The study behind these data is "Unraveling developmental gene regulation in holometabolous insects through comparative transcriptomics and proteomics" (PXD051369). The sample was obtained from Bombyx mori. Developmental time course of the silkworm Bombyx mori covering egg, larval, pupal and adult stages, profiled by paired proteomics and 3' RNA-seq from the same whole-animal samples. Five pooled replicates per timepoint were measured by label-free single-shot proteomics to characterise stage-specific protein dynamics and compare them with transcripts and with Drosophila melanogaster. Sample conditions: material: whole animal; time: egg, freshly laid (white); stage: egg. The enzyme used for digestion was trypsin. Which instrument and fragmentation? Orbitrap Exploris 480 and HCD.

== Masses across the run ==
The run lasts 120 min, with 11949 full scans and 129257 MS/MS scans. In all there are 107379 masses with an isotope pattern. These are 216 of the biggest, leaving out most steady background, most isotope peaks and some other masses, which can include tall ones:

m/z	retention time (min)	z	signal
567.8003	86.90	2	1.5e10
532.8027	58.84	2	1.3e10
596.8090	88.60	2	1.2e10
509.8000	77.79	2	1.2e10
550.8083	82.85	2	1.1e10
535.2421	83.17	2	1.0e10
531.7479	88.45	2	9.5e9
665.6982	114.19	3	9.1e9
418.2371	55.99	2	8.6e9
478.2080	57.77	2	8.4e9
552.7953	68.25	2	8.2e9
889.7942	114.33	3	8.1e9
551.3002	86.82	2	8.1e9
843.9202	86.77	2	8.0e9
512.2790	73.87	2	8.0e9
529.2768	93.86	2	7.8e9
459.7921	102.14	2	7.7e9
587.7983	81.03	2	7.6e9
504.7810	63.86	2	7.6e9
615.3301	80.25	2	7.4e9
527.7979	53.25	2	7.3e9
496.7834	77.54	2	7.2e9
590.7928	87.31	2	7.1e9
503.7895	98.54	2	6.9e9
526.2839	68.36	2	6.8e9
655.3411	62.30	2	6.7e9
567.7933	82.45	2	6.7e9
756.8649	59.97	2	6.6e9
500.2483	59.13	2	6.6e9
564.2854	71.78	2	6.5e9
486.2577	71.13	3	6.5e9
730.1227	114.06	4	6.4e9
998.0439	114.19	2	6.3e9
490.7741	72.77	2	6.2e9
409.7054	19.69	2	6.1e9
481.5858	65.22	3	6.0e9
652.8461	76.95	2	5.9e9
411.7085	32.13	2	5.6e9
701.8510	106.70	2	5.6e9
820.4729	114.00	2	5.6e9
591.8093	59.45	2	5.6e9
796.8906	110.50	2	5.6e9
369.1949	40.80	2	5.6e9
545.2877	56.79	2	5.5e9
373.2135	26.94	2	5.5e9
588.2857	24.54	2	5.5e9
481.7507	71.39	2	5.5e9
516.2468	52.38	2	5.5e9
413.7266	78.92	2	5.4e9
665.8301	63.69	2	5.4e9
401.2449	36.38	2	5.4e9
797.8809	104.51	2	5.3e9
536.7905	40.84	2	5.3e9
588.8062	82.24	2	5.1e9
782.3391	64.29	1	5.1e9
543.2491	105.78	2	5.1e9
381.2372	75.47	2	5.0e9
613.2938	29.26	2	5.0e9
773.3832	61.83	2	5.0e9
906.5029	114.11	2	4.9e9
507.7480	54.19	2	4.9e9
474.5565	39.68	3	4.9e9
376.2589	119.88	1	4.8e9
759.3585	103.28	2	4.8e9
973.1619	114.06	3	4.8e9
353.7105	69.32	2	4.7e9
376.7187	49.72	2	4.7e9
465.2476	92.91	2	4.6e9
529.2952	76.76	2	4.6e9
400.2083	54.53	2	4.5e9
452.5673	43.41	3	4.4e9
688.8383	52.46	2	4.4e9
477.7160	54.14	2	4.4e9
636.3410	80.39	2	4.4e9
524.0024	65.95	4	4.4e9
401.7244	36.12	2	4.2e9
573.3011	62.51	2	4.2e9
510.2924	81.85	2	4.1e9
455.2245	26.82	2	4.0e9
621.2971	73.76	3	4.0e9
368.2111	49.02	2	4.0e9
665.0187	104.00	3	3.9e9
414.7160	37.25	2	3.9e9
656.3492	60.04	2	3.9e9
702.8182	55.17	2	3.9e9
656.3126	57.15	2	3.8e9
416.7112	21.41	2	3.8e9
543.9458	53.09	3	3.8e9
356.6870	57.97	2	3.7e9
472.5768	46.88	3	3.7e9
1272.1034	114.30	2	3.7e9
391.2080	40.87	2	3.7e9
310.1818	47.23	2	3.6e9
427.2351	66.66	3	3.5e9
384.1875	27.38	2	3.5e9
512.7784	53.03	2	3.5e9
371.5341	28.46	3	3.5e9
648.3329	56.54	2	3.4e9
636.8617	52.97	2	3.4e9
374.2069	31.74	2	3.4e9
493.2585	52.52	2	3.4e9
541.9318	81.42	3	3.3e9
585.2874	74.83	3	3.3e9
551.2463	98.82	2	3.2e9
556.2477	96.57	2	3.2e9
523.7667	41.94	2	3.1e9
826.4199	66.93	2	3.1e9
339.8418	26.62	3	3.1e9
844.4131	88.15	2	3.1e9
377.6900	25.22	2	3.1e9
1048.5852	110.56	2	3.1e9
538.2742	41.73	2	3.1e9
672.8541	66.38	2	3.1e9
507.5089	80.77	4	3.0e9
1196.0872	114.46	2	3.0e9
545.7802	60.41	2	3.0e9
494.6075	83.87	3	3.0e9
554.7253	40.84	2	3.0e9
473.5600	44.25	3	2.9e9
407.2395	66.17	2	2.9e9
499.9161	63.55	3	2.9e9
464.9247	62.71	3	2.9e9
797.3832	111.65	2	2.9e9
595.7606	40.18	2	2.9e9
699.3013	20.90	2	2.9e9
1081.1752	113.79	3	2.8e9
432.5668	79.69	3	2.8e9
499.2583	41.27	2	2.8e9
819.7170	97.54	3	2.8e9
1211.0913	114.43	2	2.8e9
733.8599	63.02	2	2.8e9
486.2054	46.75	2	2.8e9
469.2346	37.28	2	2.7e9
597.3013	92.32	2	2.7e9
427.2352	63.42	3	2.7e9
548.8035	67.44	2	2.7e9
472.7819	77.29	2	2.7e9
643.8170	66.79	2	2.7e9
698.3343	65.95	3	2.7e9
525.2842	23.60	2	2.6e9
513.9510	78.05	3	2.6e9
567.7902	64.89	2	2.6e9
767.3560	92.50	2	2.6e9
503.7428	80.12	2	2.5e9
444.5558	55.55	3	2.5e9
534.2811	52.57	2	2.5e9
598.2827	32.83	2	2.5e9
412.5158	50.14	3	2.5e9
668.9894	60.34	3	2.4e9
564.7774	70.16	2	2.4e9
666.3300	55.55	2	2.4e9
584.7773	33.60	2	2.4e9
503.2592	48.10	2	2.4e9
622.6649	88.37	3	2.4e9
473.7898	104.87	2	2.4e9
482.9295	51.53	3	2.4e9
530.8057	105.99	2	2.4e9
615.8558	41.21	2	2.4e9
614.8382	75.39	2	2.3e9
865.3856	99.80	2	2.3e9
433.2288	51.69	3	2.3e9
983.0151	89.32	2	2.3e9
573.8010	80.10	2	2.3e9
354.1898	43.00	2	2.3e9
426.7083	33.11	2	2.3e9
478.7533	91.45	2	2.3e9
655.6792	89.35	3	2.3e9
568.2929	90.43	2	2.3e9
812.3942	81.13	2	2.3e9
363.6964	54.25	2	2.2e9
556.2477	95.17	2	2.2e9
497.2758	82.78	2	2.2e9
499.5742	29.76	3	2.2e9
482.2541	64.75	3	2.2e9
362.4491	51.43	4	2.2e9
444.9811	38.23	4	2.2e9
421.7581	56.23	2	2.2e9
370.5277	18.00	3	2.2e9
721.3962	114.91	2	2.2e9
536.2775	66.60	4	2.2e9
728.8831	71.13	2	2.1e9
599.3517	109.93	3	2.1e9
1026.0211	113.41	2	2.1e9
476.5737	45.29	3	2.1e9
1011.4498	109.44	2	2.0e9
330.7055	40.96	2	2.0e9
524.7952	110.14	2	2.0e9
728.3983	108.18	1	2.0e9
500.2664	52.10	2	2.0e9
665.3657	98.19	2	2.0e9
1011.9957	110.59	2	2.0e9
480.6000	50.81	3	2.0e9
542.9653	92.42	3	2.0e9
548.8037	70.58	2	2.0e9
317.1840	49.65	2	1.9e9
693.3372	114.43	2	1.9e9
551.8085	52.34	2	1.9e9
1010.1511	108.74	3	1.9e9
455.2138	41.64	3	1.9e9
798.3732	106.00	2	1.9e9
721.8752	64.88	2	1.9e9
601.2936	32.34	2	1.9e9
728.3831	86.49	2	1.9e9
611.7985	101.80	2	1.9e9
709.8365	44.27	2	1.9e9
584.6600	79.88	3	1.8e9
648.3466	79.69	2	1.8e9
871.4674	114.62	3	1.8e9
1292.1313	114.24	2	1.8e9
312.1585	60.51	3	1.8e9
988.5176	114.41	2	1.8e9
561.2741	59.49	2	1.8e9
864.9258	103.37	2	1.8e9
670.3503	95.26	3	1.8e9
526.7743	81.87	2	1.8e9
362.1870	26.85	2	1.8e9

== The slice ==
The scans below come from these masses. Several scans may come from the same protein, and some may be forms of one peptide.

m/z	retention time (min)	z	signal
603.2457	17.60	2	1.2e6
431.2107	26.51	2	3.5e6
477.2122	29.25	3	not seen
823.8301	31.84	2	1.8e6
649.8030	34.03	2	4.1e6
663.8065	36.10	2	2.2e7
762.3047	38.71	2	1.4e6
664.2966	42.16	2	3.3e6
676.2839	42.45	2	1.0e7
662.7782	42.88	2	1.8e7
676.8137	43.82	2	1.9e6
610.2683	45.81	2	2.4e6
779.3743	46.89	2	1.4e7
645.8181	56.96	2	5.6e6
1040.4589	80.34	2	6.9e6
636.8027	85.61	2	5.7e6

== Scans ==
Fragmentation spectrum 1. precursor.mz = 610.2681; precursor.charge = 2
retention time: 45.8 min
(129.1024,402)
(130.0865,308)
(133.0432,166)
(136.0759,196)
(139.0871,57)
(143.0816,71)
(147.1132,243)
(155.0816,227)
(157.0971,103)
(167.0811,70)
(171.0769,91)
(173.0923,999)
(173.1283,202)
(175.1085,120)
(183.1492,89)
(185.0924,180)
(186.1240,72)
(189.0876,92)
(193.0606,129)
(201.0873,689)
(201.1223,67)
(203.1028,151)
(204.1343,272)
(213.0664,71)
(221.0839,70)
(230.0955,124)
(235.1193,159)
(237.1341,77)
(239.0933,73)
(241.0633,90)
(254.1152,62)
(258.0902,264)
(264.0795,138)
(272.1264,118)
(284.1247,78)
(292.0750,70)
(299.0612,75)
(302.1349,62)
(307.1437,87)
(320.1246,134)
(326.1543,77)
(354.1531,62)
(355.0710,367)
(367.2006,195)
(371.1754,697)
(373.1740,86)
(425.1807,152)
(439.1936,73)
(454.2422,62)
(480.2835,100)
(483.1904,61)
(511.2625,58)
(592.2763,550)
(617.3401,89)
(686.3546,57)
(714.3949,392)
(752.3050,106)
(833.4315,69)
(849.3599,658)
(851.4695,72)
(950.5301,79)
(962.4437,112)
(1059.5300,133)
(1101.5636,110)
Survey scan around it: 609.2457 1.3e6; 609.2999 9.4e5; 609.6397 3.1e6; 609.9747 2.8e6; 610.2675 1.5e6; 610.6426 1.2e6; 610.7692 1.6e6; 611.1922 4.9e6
Assigned peaks: 147.1132 = y1, 307.1437 = y2, 592.2763 = y5, 752.3050 = y6, 849.3599 = y7, 425.1807 = y7^2, 962.4437 = y8, 258.0902 = b2, 371.1754 = b3, 129.1024 = y1-H2O, 130.0865 = y1-NH3, 133.0432 = a1, 230.0955 = a2
Top hit: C[Carbamidomethyl]PLPC[Carbamidomethyl]PSTC[Carbamidomethyl]K
Estimated probability: 99%

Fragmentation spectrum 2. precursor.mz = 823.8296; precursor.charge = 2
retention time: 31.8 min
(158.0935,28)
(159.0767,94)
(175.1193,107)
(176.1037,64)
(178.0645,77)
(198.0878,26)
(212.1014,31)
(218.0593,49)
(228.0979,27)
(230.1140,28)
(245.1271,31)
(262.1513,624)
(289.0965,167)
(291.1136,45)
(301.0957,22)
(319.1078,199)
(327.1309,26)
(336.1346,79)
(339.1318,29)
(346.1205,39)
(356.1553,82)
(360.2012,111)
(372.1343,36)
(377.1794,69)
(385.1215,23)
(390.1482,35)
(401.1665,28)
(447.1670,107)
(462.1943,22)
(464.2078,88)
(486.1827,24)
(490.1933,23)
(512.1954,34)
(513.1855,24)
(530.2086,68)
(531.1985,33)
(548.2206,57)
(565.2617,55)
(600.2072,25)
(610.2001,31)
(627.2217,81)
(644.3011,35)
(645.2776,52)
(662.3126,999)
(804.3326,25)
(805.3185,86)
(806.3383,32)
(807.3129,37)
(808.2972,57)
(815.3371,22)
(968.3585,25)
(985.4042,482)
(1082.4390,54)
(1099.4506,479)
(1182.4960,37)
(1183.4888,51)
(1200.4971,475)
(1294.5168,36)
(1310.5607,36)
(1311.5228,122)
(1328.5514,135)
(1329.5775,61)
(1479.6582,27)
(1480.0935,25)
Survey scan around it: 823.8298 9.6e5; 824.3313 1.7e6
Assigned peaks: 175.1193 = y1, 262.1513 = y2, 377.1794 = y3, 464.2078 = y4, 565.2617 = y5, 662.3126 = y6, 985.4042 = y8, 1099.4506 = y9, 1200.4971 = y10, 1328.5514 = y11, 159.0767 = b2, 319.1078 = b3, 447.1670 = b4, 158.0935 = y1-NH3, 245.1271 = y2-NH3, 644.3011 = y6-H2O, 804.3326 = y7-H2O, 805.3185 = y7-NH3, 1182.4960 = y10-H2O, 1311.5228 = y11-NH3, 301.0957 = b3-H2O, 530.2086 = b5-H2O, 807.3129 = b7-H2O, 808.2972 = b7-NH3, 291.1136 = a3, 212.1014 = QT-H2O internal, 218.0593 = GC[Carbamidomethyl] internal, 230.1140 = QT internal, 289.0965 = C[Carbamidomethyl]Q internal, 346.1205 = GC[Carbamidomethyl]Q internal, 372.1343 = C[Carbamidomethyl]QT-H2O internal, 390.1482 = C[Carbamidomethyl]QT internal, 401.1665 = PTSD internal
Top hit: TGC[Carbamidomethyl]QTNYC[Carbamidomethyl]PTSDSR
Estimated probability: 99%

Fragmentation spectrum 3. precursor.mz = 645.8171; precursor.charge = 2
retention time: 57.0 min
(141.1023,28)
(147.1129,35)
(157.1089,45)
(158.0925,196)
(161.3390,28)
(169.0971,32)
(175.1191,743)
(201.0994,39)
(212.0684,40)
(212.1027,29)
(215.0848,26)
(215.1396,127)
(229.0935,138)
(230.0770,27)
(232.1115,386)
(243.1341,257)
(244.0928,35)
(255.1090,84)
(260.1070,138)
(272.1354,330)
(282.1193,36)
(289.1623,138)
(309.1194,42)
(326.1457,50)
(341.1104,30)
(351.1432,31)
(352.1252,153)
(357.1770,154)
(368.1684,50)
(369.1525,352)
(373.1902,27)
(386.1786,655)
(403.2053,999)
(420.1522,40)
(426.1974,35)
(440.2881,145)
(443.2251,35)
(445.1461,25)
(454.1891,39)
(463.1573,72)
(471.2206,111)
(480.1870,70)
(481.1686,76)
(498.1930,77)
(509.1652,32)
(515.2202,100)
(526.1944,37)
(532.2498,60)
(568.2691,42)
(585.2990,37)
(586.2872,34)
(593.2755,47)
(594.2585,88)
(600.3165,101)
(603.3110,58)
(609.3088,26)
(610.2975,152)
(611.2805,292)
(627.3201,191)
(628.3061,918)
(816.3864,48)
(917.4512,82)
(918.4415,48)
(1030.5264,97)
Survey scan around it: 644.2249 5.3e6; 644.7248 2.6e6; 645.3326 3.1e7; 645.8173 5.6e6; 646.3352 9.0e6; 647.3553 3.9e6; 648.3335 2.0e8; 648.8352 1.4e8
Assigned peaks: 147.1129 = y1, 440.2881 = y4, 600.3165 = y5, 816.3864 = y7, 917.4512 = y8, 1030.5264 = y9, 260.1070 = b2, 373.1902 = b3, 232.1115 = a2
Top hit: C[Carbamidomethyl]VLTTDC[Carbamidomethyl]PPVK via the M+1 peak
Estimated probability: 70%

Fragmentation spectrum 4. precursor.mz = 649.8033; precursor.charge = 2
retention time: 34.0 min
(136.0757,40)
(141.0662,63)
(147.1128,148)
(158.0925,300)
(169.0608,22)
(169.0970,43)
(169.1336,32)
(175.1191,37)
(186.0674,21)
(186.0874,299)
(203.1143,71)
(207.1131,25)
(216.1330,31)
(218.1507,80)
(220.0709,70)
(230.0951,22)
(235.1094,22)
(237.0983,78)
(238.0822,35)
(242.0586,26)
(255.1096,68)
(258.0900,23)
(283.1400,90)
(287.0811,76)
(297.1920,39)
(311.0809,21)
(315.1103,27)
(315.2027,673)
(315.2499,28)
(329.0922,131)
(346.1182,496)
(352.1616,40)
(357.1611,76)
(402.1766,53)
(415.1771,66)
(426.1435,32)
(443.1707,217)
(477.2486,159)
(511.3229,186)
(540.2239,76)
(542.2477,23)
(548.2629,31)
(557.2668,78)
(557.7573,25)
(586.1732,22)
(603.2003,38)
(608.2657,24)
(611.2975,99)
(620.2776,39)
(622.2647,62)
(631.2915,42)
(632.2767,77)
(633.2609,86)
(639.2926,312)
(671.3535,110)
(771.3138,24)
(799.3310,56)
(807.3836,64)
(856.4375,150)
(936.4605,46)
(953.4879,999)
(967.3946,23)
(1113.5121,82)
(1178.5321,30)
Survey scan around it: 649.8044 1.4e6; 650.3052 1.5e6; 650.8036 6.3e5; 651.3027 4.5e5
Assigned peaks: 147.1128 = y1, 218.1507 = y2, 315.2027 = y3, 511.3229 = y5, 671.3535 = y6, 856.4375 = y8, 953.4879 = y9, 477.2486 = y9^2, 1113.5121 = y10, 557.2668 = y10^2, 186.0874 = b2, 346.1182 = b3, 443.1707 = b4, 297.1920 = y3-H2O, 936.4605 = y9-NH3, 169.0608 = b2-NH3, 329.0922 = b3-NH3, 426.1435 = b4-NH3, 158.0925 = a2, 415.1771 = a4, 169.0970 = PA internal, 230.0951 = C[Carbamidomethyl]P-CO internal, 258.0900 = C[Carbamidomethyl]P internal, 283.1400 = PGQ internal, 315.1103 = C[Carbamidomethyl]PG internal, 357.1611 = C[Carbamidomethyl]PV internal, 540.2239 = PGQC[Carbamidomethyl]P internal, 639.2926 = PGQC[Carbamidomethyl]PV internal
Top hit: NAC[Carbamidomethyl]PGQC[Carbamidomethyl]PVPAK
Estimated probability: 99%

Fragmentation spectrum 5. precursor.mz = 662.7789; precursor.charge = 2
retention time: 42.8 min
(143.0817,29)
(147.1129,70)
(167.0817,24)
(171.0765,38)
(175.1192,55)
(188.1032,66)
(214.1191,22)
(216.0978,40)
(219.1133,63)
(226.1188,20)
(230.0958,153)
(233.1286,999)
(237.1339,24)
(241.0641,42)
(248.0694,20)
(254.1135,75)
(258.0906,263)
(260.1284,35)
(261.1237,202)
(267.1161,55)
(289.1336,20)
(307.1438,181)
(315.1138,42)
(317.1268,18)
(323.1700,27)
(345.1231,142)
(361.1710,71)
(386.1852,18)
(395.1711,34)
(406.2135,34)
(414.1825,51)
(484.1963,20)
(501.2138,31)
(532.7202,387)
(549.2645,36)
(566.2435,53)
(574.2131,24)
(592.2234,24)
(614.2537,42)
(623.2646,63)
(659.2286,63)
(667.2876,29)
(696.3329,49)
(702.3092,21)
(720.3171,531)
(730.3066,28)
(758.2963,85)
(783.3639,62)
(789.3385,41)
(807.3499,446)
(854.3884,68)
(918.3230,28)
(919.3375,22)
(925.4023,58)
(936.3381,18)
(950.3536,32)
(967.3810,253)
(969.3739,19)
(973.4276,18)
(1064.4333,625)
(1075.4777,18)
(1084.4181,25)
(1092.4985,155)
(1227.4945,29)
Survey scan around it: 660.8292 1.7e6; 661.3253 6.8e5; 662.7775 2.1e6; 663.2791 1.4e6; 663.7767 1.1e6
Assigned peaks: 147.1129 = y1, 307.1438 = y2, 406.2135 = y3, 566.2435 = y4, 623.2646 = y5, 720.3171 = y6, 807.3499 = y7, 967.3810 = y8, 484.1963 = y8^2, 1064.4333 = y9, 532.7202 = y9^2, 1227.4945 = y10, 614.2537 = y10^2, 261.1237 = b2, 919.3375 = b8, 289.1336 = y2-H2O, 789.3385 = y7-H2O, 395.1711 = y7-H2O^2, 950.3536 = y8-NH3, 233.1286 = a2, 230.0958 = PC[Carbamidomethyl]-CO internal, 248.0694 = C[Carbamidomethyl]S internal, 258.0906 = PC[Carbamidomethyl] internal, 315.1138 = PGC[Carbamidomethyl] internal, 317.1268 = GC[Carbamidomethyl]V internal, 345.1231 = PC[Carbamidomethyl]S internal, 414.1825 = PGC[Carbamidomethyl]V internal, 574.2131 = PGC[Carbamidomethyl]VC[Carbamidomethyl] internal, 659.2286 = PC[Carbamidomethyl]SPGC[Carbamidomethyl] internal
Top hit: PYPC[Carbamidomethyl]SPGC[Carbamidomethyl]VC[Carbamidomethyl]K
Estimated probability: 99%

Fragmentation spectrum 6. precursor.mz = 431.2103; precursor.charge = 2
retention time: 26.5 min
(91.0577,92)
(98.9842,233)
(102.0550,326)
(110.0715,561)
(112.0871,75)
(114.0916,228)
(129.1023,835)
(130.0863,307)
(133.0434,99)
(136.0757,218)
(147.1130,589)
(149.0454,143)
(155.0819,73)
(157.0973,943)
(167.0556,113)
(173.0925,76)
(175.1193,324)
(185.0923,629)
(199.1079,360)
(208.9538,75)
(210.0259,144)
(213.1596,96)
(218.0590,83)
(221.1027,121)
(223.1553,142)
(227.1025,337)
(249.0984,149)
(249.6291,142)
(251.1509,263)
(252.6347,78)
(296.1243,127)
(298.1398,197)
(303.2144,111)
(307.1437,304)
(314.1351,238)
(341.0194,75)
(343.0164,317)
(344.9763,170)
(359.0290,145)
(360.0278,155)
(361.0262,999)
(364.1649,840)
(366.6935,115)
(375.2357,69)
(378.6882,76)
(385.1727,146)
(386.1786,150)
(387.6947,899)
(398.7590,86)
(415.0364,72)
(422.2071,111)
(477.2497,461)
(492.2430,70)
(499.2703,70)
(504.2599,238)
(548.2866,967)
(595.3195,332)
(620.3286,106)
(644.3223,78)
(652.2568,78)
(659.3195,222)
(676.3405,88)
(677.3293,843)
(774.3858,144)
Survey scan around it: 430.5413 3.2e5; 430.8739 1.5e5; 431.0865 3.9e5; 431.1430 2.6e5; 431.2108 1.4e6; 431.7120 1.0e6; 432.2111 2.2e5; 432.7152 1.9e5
Assigned peaks: 147.1130 = y1, 307.1437 = y2, 364.1649 = y3, 477.2497 = y4, 548.2866 = y5, 677.3293 = y6, 774.3858 = y7, 387.6947 = y7^2, 185.0923 = b2, 314.1351 = b3, 385.1727 = b4, 129.1023 = y1-H2O, 130.0863 = y1-NH3, 659.3195 = y6-H2O, 378.6882 = y7-H2O^2, 296.1243 = b3-H2O, 157.0973 = a2, 422.2071 = p-H2O^2, 199.1079 = PE-CO internal, 218.0590 = GC[Carbamidomethyl] internal, 227.1025 = PE internal, 298.1398 = PEA internal, 102.0550 = immonium E, 133.0434 = immonium C(cam)
Top hit: SPEAIGC[Carbamidomethyl]K
Estimated probability: 99%

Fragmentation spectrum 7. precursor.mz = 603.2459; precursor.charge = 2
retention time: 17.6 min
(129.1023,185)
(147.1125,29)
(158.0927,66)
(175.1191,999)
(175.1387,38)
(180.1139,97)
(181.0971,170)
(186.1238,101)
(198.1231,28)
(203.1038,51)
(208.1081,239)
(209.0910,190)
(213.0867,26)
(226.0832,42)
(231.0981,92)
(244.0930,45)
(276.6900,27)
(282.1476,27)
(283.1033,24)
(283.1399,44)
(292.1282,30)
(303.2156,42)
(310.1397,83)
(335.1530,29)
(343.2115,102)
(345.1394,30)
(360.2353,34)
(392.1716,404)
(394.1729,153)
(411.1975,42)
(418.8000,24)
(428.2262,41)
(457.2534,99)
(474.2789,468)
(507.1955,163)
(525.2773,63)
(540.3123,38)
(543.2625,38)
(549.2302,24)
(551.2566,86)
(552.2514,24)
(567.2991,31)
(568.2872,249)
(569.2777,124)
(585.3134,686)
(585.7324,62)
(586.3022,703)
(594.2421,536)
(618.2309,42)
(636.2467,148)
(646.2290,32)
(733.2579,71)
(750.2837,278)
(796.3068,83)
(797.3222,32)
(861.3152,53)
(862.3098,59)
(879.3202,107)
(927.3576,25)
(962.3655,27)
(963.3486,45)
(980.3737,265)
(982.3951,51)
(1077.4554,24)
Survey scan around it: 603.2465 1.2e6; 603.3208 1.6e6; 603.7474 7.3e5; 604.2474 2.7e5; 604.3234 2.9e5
Assigned peaks: 175.1191 = y1, 335.1530 = y2, 392.1716 = y3, 507.1955 = y4, 636.2467 = y5, 750.2837 = y6, 879.3202 = y7, 980.3737 = y8, 158.0927 = y1-NH3, 618.2309 = y5-H2O, 733.2579 = y6-NH3, 861.3152 = y7-H2O, 862.3098 = y7-NH3, 962.3655 = y8-H2O, 963.3486 = y8-NH3, 208.1081 = b2-H2O, 209.0910 = b2-NH3, 310.1397 = b3-NH3, 552.2514 = b5-H2O, 796.3068 = b7-H2O, 198.1231 = a2, 594.2421 = p-H2O^2, 203.1038 = TE-CO internal, 213.0867 = TE-H2O internal, 226.0832 = EN-H2O internal, 231.0981 = TE internal, 244.0930 = EN internal, 345.1394 = TEN internal
Top hit: QPTENEDGC[Carbamidomethyl]R
Estimated probability: 99%

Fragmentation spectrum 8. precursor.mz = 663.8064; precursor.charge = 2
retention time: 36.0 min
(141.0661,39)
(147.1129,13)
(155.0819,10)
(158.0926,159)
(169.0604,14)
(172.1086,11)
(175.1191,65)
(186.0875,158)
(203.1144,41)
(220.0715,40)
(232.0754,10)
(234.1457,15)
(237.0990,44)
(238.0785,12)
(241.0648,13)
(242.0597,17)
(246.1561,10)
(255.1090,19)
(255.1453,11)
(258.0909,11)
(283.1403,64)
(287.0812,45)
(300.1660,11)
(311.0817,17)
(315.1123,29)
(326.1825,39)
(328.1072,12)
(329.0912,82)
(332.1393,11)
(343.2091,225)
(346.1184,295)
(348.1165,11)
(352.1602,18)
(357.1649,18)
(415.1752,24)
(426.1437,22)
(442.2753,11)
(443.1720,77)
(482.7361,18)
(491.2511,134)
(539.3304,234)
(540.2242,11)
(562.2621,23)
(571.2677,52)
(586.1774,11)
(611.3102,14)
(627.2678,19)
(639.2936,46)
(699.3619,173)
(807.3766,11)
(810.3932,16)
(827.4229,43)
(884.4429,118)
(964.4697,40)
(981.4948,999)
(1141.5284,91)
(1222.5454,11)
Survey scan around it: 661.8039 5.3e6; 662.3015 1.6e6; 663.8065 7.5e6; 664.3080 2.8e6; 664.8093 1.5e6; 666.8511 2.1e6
Assigned peaks: 175.1191 = y1, 246.1561 = y2, 343.2091 = y3, 442.2753 = y4, 539.3304 = y5, 699.3619 = y6, 827.4229 = y7, 884.4429 = y8, 981.4948 = y9, 491.2511 = y9^2, 1141.5284 = y10, 571.2677 = y10^2, 186.0875 = b2, 346.1184 = b3, 443.1720 = b4, 326.1825 = y3-NH3, 810.3932 = y7-NH3, 964.4697 = y9-NH3, 482.7361 = y9-NH3^2, 169.0604 = b2-NH3, 328.1072 = b3-H2O, 329.0912 = b3-NH3, 426.1437 = b4-NH3, 158.0926 = a2, 415.1752 = a4, 155.0819 = PG internal, 232.0754 = AC[Carbamidomethyl] internal, 258.0909 = C[Carbamidomethyl]P internal, 283.1403 = PGQ internal, 315.1123 = C[Carbamidomethyl]PG internal, 540.2242 = PGQC[Carbamidomethyl]P internal, 639.2936 = PGQC[Carbamidomethyl]PV internal
Top hit: NAC[Carbamidomethyl]PGQC[Carbamidomethyl]PVPAR
Estimated probability: 99%

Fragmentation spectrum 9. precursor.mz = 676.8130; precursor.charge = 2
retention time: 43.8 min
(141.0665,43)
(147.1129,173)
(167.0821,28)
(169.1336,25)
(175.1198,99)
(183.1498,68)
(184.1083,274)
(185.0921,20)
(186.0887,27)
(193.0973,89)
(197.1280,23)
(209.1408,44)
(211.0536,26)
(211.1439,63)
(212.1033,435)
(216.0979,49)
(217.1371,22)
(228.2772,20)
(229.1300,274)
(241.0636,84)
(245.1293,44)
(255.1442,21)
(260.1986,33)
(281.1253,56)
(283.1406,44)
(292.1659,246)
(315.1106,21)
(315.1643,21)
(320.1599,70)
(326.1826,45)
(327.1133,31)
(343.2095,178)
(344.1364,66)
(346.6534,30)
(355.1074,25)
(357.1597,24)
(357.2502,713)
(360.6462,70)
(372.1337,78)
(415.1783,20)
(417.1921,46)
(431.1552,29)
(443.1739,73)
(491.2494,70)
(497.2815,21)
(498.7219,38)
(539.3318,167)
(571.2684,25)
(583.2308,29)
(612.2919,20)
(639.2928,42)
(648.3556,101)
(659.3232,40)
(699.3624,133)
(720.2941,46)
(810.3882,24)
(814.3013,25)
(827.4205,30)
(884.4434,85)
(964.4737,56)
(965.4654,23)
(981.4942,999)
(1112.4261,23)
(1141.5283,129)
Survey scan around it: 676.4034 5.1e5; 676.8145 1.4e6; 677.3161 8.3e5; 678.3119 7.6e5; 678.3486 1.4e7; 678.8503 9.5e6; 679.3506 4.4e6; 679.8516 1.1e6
Compared with scan 8, this peptide measures about 26.01 Da heavier. Recurring here: scan 8's y5, y6, y7, y8, y9, y9^2, y10 and y10^2. Moved by the same mass: scan 8's b2 to 212.1033, b3 to 372.1337.
Assigned peaks: 175.1198 = y1, 343.2095 = y3, 539.3318 = y5, 699.3624 = y6, 827.4205 = y7, 884.4434 = y8, 981.4942 = y9, 491.2494 = y9^2, 1141.5283 = y10, 571.2684 = y10^2, 141.0665 = b1, 212.1033 = b2, 372.1337 = b3, 814.3013 = b7, 229.1300 = y2-NH3, 326.1826 = y3-NH3, 810.3882 = y7-NH3, 964.4737 = y9-NH3, 355.1074 = b3-NH3, 184.1083 = a2, 344.1364 = a3, 169.1336 = PV-CO internal, 186.0887 = GQ internal, 197.1280 = PV internal, 283.1406 = PGQ internal, 315.1106 = C[Carbamidomethyl]PG internal, 357.1597 = C[Carbamidomethyl]PV internal, 443.1739 = C[Carbamidomethyl]PGQ internal, 639.2928 = PGQC[Carbamidomethyl]PV internal
Top hit: [Delta:H(2)C(2)]-NAC[Carbamidomethyl]PGQC[Carbamidomethyl]PVPAR
Estimated probability: 80%

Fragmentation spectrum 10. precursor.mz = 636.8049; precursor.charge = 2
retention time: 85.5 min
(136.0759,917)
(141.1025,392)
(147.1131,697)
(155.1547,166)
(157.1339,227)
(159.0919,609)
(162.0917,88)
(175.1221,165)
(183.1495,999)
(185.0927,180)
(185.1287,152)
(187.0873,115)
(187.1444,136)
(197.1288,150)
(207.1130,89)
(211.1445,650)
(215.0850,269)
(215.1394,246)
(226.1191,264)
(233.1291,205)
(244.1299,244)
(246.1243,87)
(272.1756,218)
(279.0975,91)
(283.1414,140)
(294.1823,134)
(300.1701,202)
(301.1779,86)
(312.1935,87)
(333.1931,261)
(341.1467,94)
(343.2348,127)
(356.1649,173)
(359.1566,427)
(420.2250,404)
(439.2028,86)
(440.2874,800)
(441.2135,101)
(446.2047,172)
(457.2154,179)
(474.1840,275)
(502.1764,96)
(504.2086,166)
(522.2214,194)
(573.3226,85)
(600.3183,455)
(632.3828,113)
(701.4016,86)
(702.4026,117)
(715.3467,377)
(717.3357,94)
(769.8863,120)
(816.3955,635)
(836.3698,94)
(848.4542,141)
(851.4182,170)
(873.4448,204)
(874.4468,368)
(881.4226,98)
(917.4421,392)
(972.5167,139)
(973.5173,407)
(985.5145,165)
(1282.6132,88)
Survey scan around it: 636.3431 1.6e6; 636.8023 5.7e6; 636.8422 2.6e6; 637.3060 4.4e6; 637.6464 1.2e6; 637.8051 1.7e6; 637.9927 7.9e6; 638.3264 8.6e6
Assigned peaks: 147.1131 = y1, 343.2348 = y3, 440.2874 = y4, 600.3183 = y5, 715.3467 = y6, 816.3955 = y7, 917.4421 = y8, 356.1649 = b3, 457.2154 = b4, 439.2028 = b4-H2O, 215.0850 = a2, 294.1823 = PPV internal
Top hit: C[Pyro-carbamidomethyl]VLTTDC[Carbamidomethyl]PPVK
Estimated probability: 70%

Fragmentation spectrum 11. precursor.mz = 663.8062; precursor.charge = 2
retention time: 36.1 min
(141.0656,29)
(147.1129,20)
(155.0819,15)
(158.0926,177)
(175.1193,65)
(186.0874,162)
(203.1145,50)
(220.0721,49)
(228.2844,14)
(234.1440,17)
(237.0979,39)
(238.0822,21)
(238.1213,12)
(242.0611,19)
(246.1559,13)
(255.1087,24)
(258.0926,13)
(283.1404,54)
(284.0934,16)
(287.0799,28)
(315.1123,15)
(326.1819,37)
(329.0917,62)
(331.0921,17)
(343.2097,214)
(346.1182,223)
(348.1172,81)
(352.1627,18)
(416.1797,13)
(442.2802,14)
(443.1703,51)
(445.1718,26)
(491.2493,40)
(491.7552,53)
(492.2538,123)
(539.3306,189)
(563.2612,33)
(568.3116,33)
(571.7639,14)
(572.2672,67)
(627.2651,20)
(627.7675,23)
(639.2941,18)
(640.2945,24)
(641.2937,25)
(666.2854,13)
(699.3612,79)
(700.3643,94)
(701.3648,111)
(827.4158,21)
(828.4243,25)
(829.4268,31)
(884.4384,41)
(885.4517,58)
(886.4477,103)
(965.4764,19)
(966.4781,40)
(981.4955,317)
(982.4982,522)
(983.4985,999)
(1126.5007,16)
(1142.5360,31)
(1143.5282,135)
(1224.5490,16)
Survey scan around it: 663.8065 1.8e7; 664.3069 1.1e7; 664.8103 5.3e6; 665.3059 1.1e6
The same precursor as scan 8 and at about the same time. Shared peaks include scan 8's y3, y4, y5, y6, y7, y8, y9 and y9^2.
Assigned peaks: 175.1193 = y1, 246.1559 = y2, 343.2097 = y3, 442.2802 = y4, 539.3306 = y5, 699.3612 = y6, 827.4158 = y7, 884.4384 = y8, 981.4955 = y9, 491.2493 = y9^2, 186.0874 = b2, 346.1182 = b3, 443.1703 = b4, 326.1819 = y3-NH3, 329.0917 = b3-NH3, 158.0926 = a2, 283.1404 = PGQ internal, 315.1123 = C[Carbamidomethyl]PG internal, 639.2941 = PGQC[Carbamidomethyl]PV internal
Top hit: NAC[Carbamidomethyl]PGQC[Carbamidomethyl]PVPAR
Estimated probability: 99%

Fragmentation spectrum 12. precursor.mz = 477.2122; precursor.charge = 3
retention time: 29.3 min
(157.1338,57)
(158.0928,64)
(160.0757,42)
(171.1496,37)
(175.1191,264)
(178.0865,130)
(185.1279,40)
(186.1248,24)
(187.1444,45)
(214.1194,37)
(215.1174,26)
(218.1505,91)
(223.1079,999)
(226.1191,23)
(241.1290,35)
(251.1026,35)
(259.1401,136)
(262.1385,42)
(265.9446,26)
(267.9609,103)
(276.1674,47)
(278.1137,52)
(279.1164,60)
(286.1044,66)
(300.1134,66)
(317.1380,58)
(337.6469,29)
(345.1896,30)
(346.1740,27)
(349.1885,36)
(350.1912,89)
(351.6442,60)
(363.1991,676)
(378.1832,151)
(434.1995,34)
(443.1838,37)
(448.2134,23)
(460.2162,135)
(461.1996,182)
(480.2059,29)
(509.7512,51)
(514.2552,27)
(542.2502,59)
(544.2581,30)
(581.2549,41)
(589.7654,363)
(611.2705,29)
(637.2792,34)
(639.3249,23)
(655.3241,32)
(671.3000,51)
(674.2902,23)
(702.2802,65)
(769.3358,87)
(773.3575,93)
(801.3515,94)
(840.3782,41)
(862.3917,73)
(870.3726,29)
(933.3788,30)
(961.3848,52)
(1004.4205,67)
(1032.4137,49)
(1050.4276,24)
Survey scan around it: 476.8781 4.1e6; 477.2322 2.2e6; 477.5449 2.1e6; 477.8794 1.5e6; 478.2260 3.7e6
Assigned peaks: 218.1505 = y2, 378.1832 = y3, 637.2792 = y5, 862.3917 = y7, 509.7512 = y8^2, 589.7654 = y9^2, 671.3000 = y10^2, 251.1026 = b2, 581.2549 = y9-NH3^2, 223.1079 = a2, 480.2059 = YC[Carbamidomethyl]R internal, 542.2502 = C[Carbamidomethyl]RPQ internal
Top hit: SYC[Carbamidomethyl]RPQC[Carbamidomethyl]VC[Carbamidomethyl]AK via the M+1 peak
Estimated probability: 99%

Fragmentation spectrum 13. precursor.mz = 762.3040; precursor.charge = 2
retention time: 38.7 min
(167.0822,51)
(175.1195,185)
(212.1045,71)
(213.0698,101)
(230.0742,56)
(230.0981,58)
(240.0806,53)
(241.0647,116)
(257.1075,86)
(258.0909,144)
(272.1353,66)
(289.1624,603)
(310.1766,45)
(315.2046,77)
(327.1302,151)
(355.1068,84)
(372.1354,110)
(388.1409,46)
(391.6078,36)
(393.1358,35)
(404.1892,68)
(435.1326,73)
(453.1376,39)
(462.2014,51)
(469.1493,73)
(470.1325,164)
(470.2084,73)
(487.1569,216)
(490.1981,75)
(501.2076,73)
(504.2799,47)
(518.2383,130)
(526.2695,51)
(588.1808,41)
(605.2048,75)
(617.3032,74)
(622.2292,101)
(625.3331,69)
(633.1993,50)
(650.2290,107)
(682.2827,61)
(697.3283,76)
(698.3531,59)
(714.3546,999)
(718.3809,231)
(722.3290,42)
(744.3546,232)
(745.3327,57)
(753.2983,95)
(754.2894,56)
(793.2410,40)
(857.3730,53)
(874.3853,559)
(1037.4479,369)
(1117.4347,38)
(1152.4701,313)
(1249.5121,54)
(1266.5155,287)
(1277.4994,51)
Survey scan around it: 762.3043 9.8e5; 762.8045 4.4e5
Assigned peaks: 175.1195 = y1, 289.1624 = y2, 404.1892 = y3, 518.2383 = y4, 617.3032 = y5, 714.3546 = y6, 874.3853 = y7, 1037.4479 = y8, 1152.4701 = y9, 1266.5155 = y10, 682.2827 = y11^2, 258.0909 = b2, 372.1354 = b3, 487.1569 = b4, 650.2290 = b5, 272.1353 = y2-NH3, 501.2076 = y4-NH3, 697.3283 = y6-NH3, 857.3730 = y7-NH3, 1249.5121 = y10-NH3, 240.0806 = b2-H2O, 355.1068 = b3-NH3, 469.1493 = b4-H2O, 470.1325 = b4-NH3, 633.1993 = b5-NH3, 793.2410 = b6-NH3, 230.0981 = a2, 622.2292 = a5, 753.2983 = p-H2O^2, 212.1045 = PN internal, 327.1302 = PND internal, 490.1981 = PNDY internal
Top hit: C[Carbamidomethyl]PNDYC[Carbamidomethyl]PVNDNR
Estimated probability: 99%

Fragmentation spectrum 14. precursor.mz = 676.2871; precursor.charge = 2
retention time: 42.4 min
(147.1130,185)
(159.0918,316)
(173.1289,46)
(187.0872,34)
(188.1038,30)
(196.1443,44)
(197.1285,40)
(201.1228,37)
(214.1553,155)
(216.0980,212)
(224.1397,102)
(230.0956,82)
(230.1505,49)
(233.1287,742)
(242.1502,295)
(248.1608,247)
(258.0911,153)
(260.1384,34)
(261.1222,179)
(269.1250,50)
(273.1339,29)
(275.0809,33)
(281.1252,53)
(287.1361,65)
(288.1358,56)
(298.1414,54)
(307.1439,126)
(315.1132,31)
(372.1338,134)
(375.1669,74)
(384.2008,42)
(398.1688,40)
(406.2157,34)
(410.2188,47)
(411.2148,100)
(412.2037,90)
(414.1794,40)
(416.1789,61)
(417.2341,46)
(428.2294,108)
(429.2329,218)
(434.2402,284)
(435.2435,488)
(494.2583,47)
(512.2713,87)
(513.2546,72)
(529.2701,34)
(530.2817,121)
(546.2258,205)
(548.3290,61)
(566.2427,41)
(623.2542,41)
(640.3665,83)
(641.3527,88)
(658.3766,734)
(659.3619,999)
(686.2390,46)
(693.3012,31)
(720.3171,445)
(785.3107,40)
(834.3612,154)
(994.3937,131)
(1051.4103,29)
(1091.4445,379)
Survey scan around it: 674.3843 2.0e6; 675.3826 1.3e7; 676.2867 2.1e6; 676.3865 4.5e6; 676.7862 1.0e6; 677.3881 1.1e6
Assigned peaks: 147.1130 = y1, 307.1439 = y2, 406.2157 = y3, 566.2427 = y4, 720.3171 = y6, 834.3612 = y7, 994.3937 = y8, 1091.4445 = y9, 546.2258 = y9^2, 261.1222 = b2, 233.1287 = a2, 269.1250 = NPG internal, 315.1132 = PGC[Carbamidomethyl] internal, 372.1338 = PC[Carbamidomethyl]N internal, 414.1794 = PGC[Carbamidomethyl]V internal, 686.2390 = PC[Carbamidomethyl]NPGC[Carbamidomethyl] internal
Top hit: PYPC[Carbamidomethyl]NPGC[Carbamidomethyl]VC[Carbamidomethyl]K
Estimated probability: 99%

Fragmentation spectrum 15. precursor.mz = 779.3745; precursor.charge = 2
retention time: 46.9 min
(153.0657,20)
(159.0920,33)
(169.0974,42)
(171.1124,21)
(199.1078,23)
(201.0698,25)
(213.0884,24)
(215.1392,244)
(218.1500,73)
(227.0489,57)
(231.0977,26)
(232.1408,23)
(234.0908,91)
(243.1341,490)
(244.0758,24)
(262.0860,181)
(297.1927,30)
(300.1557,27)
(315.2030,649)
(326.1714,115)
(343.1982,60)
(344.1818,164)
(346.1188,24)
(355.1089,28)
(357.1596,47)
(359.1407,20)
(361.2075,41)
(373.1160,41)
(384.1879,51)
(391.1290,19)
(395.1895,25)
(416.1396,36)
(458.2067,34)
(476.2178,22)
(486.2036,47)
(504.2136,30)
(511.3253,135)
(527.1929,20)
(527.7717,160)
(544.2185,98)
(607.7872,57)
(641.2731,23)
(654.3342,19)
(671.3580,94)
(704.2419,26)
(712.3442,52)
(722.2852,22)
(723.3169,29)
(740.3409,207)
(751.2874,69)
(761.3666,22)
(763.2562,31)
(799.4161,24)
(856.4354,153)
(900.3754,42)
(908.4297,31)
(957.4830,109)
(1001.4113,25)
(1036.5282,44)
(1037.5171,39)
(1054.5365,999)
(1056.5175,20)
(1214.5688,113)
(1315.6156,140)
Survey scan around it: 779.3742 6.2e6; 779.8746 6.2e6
Assigned peaks: 218.1500 = y2, 315.2030 = y3, 511.3253 = y5, 671.3580 = y6, 799.4161 = y7, 856.4354 = y8, 957.4830 = y9, 1054.5365 = y10, 527.7717 = y10^2, 1214.5688 = y11, 607.7872 = y11^2, 1315.6156 = y12, 243.1341 = b2, 344.1818 = b3, 504.2136 = b4, 297.1927 = y3-H2O, 654.3342 = y6-NH3, 1036.5282 = y10-H2O, 1037.5171 = y10-NH3, 326.1714 = b3-H2O, 486.2036 = b4-H2O, 215.1392 = a2, 476.2178 = a4, 169.0974 = PA internal, 171.1124 = PT-CO internal, 199.1078 = PT internal, 213.0884 = ET-H2O internal, 231.0977 = ET internal, 234.0908 = TC[Carbamidomethyl]-CO internal, 244.0758 = TC[Carbamidomethyl]-H2O internal, 262.0860 = TC[Carbamidomethyl] internal, 346.1188 = GQC[Carbamidomethyl] internal, 357.1596 = C[Carbamidomethyl]PV internal, 359.1407 = TC[Carbamidomethyl]P internal, 373.1160 = ETC[Carbamidomethyl]-H2O internal, 384.1879 = PTGQ internal, 391.1290 = ETC[Carbamidomethyl] internal, 544.2185 = PTGQC[Carbamidomethyl] internal, 641.2731 = PTGQC[Carbamidomethyl]P internal
Top hit: IETC[Carbamidomethyl]PTGQC[Carbamidomethyl]PVPAK
Estimated probability: 99%

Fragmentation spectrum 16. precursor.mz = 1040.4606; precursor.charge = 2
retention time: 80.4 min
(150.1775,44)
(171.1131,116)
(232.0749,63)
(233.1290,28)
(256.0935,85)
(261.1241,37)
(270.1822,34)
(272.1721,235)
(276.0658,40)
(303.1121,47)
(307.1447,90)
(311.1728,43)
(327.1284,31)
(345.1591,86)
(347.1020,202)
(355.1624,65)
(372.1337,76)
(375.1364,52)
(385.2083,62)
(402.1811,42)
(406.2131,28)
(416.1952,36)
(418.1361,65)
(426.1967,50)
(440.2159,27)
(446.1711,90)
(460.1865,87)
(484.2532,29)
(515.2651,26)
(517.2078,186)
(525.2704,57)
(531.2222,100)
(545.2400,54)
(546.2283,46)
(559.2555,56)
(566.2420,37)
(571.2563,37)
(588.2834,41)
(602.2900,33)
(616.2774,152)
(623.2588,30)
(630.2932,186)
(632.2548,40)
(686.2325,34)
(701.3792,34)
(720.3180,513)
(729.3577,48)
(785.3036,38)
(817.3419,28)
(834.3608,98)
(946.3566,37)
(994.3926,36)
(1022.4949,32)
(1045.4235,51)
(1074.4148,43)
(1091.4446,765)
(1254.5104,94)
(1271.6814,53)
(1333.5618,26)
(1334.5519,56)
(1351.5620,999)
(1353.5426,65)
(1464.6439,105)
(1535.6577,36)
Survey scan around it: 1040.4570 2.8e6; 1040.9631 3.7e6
Relative to scan 14, the neutral mass is about 728.35 Da heavier. The peaks in common include that scan's y2, y3, y4, y6, y7, y8, y9 and y9^2.
Assigned peaks: 307.1447 = y2, 406.2131 = y3, 566.2420 = y4, 623.2588 = y5, 720.3180 = y6, 834.3608 = y7, 994.3926 = y8, 1091.4446 = y9, 546.2283 = y9^2, 1254.5104 = y10, 1351.5620 = y11, 1464.6439 = y12, 171.1131 = b2, 270.1822 = b3, 385.2083 = b4, 545.2400 = b5, 616.2774 = b6, 729.3577 = b7, 817.3419 = y7-NH3, 1074.4148 = y9-NH3, 588.2834 = a6, 232.0749 = C[Carbamidomethyl]A internal, 233.1290 = PY-CO internal, 261.1241 = PY internal, 276.0658 = DC[Carbamidomethyl] internal, 345.1591 = C[Carbamidomethyl]AL internal, 347.1020 = DC[Carbamidomethyl]A internal, 372.1337 = PC[Carbamidomethyl]N internal, 375.1364 = VDC[Carbamidomethyl] internal, 446.1711 = VDC[Carbamidomethyl]A internal, 460.1865 = DC[Carbamidomethyl]AL internal, 632.2548 = PYPC[Carbamidomethyl]N internal
Top hit: AVVDC[Carbamidomethyl]ALPYPC[Carbamidomethyl]NPGC[Carbamidomethyl]VC[Carbamidomethyl]K
Estimated probability: 99%

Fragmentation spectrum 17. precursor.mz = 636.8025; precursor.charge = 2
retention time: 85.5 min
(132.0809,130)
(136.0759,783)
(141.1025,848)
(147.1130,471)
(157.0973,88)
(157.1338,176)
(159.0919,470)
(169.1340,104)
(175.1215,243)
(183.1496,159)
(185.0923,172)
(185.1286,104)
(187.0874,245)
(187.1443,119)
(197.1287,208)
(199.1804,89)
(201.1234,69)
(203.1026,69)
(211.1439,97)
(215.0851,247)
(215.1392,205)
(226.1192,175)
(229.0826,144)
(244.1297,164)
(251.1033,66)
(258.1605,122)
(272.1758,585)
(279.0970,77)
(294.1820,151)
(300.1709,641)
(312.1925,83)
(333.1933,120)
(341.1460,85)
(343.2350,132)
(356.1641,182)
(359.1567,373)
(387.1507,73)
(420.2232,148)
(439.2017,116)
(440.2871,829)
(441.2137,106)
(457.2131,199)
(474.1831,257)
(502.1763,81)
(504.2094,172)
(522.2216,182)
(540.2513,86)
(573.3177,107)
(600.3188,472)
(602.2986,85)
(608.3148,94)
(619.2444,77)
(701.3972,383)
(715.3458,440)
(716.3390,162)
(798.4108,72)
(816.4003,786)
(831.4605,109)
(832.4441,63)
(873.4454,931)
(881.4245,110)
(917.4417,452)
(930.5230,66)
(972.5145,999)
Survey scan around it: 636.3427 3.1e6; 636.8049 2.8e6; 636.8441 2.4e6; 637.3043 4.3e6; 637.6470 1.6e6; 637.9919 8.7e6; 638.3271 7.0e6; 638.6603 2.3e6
Assigned peaks: 147.1130 = y1, 343.2350 = y3, 440.2871 = y4, 600.3188 = y5, 715.3458 = y6, 816.4003 = y7, 917.4417 = y8, 356.1641 = b3, 457.2131 = b4, 439.2017 = b4-H2O, 540.2513 = b5-H2O, 215.0851 = a2, 294.1820 = PPV internal
Top hit: C[Pyro-carbamidomethyl]VLTTDC[Carbamidomethyl]PPVK
Estimated probability: 70%

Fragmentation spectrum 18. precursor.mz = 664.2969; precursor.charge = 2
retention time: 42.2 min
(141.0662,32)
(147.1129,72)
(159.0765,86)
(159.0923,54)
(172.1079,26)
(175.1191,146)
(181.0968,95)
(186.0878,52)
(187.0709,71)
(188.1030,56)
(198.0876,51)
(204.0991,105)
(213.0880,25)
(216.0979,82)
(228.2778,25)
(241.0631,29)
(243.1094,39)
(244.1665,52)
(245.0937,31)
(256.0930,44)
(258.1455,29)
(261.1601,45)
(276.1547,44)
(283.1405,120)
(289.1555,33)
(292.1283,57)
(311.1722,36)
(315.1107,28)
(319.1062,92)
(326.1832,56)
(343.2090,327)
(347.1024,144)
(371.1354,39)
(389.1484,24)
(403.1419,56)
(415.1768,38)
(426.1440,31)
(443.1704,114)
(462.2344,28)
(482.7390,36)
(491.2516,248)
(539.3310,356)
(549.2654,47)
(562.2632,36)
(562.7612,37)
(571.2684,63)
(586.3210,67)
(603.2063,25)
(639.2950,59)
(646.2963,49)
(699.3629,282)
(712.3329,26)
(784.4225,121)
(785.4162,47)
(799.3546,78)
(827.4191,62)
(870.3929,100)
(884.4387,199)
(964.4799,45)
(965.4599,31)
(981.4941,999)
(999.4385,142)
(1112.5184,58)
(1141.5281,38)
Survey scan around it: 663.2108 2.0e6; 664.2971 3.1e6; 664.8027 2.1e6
Against scan 8, the neutral mass is about 0.98 Da heavier. Shared peaks include that scan's y5, y6, y7, y8, y9, y9^2, y10 and y10^2. Shifted by that mass: that scan's b2 to 187.0709, b3 to 347.1024.
Assigned peaks: 175.1191 = y1, 343.2090 = y3, 539.3310 = y5, 699.3629 = y6, 827.4191 = y7, 884.4387 = y8, 981.4941 = y9, 491.2516 = y9^2, 1141.5281 = y10, 571.2684 = y10^2, 187.0709 = b2, 347.1024 = b3, 326.1832 = y3-NH3, 482.7390 = y9-NH3^2, 426.1440 = b4-H2O, 159.0765 = a2, 319.1062 = a3, 186.0878 = GQ internal, 283.1405 = PGQ internal, 315.1107 = C[Carbamidomethyl]PG internal, 443.1704 = C[Carbamidomethyl]PGQ internal, 639.2950 = PGQC[Carbamidomethyl]PV internal
Top hit: N[Deamidated]AC[Carbamidomethyl]PGQC[Carbamidomethyl]PVPAR
Estimated probability: 98%

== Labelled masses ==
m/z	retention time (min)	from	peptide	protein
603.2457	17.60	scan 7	QPTENEDGC[Carbamidomethyl]R	EGF-like domain-containing protein (A0A8R2QS72)
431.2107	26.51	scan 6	SPEAIGC[Carbamidomethyl]K	EGF-like domain-containing protein (A0A8R2QS72)
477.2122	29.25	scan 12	SYC[Carbamidomethyl]RPQC[Carbamidomethyl]VC[Carbamidomethyl]AK via the M+1 peak	EGF-like domain-containing protein (A0A8R2QS72)
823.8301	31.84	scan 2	TGC[Carbamidomethyl]QTNYC[Carbamidomethyl]PTSDSR	EGF-like domain-containing protein (A0A8R2QS72)
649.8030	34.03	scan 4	NAC[Carbamidomethyl]PGQC[Carbamidomethyl]PVPAK	EGF-like domain-containing protein (A0A8R2QS72)
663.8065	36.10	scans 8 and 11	NAC[Carbamidomethyl]PGQC[Carbamidomethyl]PVPAR	EGF-like domain-containing protein (A0A8R2QS72)
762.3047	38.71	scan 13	C[Carbamidomethyl]PNDYC[Carbamidomethyl]PVNDNR	EGF-like domain-containing protein (A0A8R2QS72)
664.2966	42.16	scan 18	N[Deamidated]AC[Carbamidomethyl]PGQC[Carbamidomethyl]PVPAR	EGF-like domain-containing protein (A0A8R2QS72)
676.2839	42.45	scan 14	PYPC[Carbamidomethyl]NPGC[Carbamidomethyl]VC[Carbamidomethyl]K	EGF-like domain-containing protein (A0A8R2QS72)
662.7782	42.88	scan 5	PYPC[Carbamidomethyl]SPGC[Carbamidomethyl]VC[Carbamidomethyl]K	EGF-like domain-containing protein (A0A8R2QS72)
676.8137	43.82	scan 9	[Delta:H(2)C(2)]-NAC[Carbamidomethyl]PGQC[Carbamidomethyl]PVPAR (uncertain)	EGF-like domain-containing protein (A0A8R2QS72), if the peptide is right
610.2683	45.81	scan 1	C[Carbamidomethyl]PLPC[Carbamidomethyl]PSTC[Carbamidomethyl]K	EGF-like domain-containing protein (A0A8R2QS72)
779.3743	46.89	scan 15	IETC[Carbamidomethyl]PTGQC[Carbamidomethyl]PVPAK	EGF-like domain-containing protein (A0A8R2QS72)
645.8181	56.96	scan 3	C[Carbamidomethyl]VLTTDC[Carbamidomethyl]PPVK via the M+1 peak (uncertain)	EGF-like domain-containing protein (A0A8R2QS72), if the peptide is right
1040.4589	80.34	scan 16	AVVDC[Carbamidomethyl]ALPYPC[Carbamidomethyl]NPGC[Carbamidomethyl]VC[Carbamidomethyl]K	EGF-like domain-containing protein (A0A8R2QS72)
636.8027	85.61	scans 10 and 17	C[Pyro-carbamidomethyl]VLTTDC[Carbamidomethyl]PPVK (uncertain)	EGF-like domain-containing protein (A0A8R2QS72), if the peptide is right

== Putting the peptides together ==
- Scans 1, 2, 4, 5, 6, 7, 8, 11, 12, 13, 14, 15, 16 and 18: 12 peptides of EGF-like domain-containing protein (A0A8R2QS72). These scans cover residues 313-323, 337-348, 431-441, 618-628, 1532-1563, 1833-1844, 1888-1901, 1919-1928, 2209-2226 and 2274-2285 of its 2411 residues. Scans 3, 9, 10 and 17 may belong here too.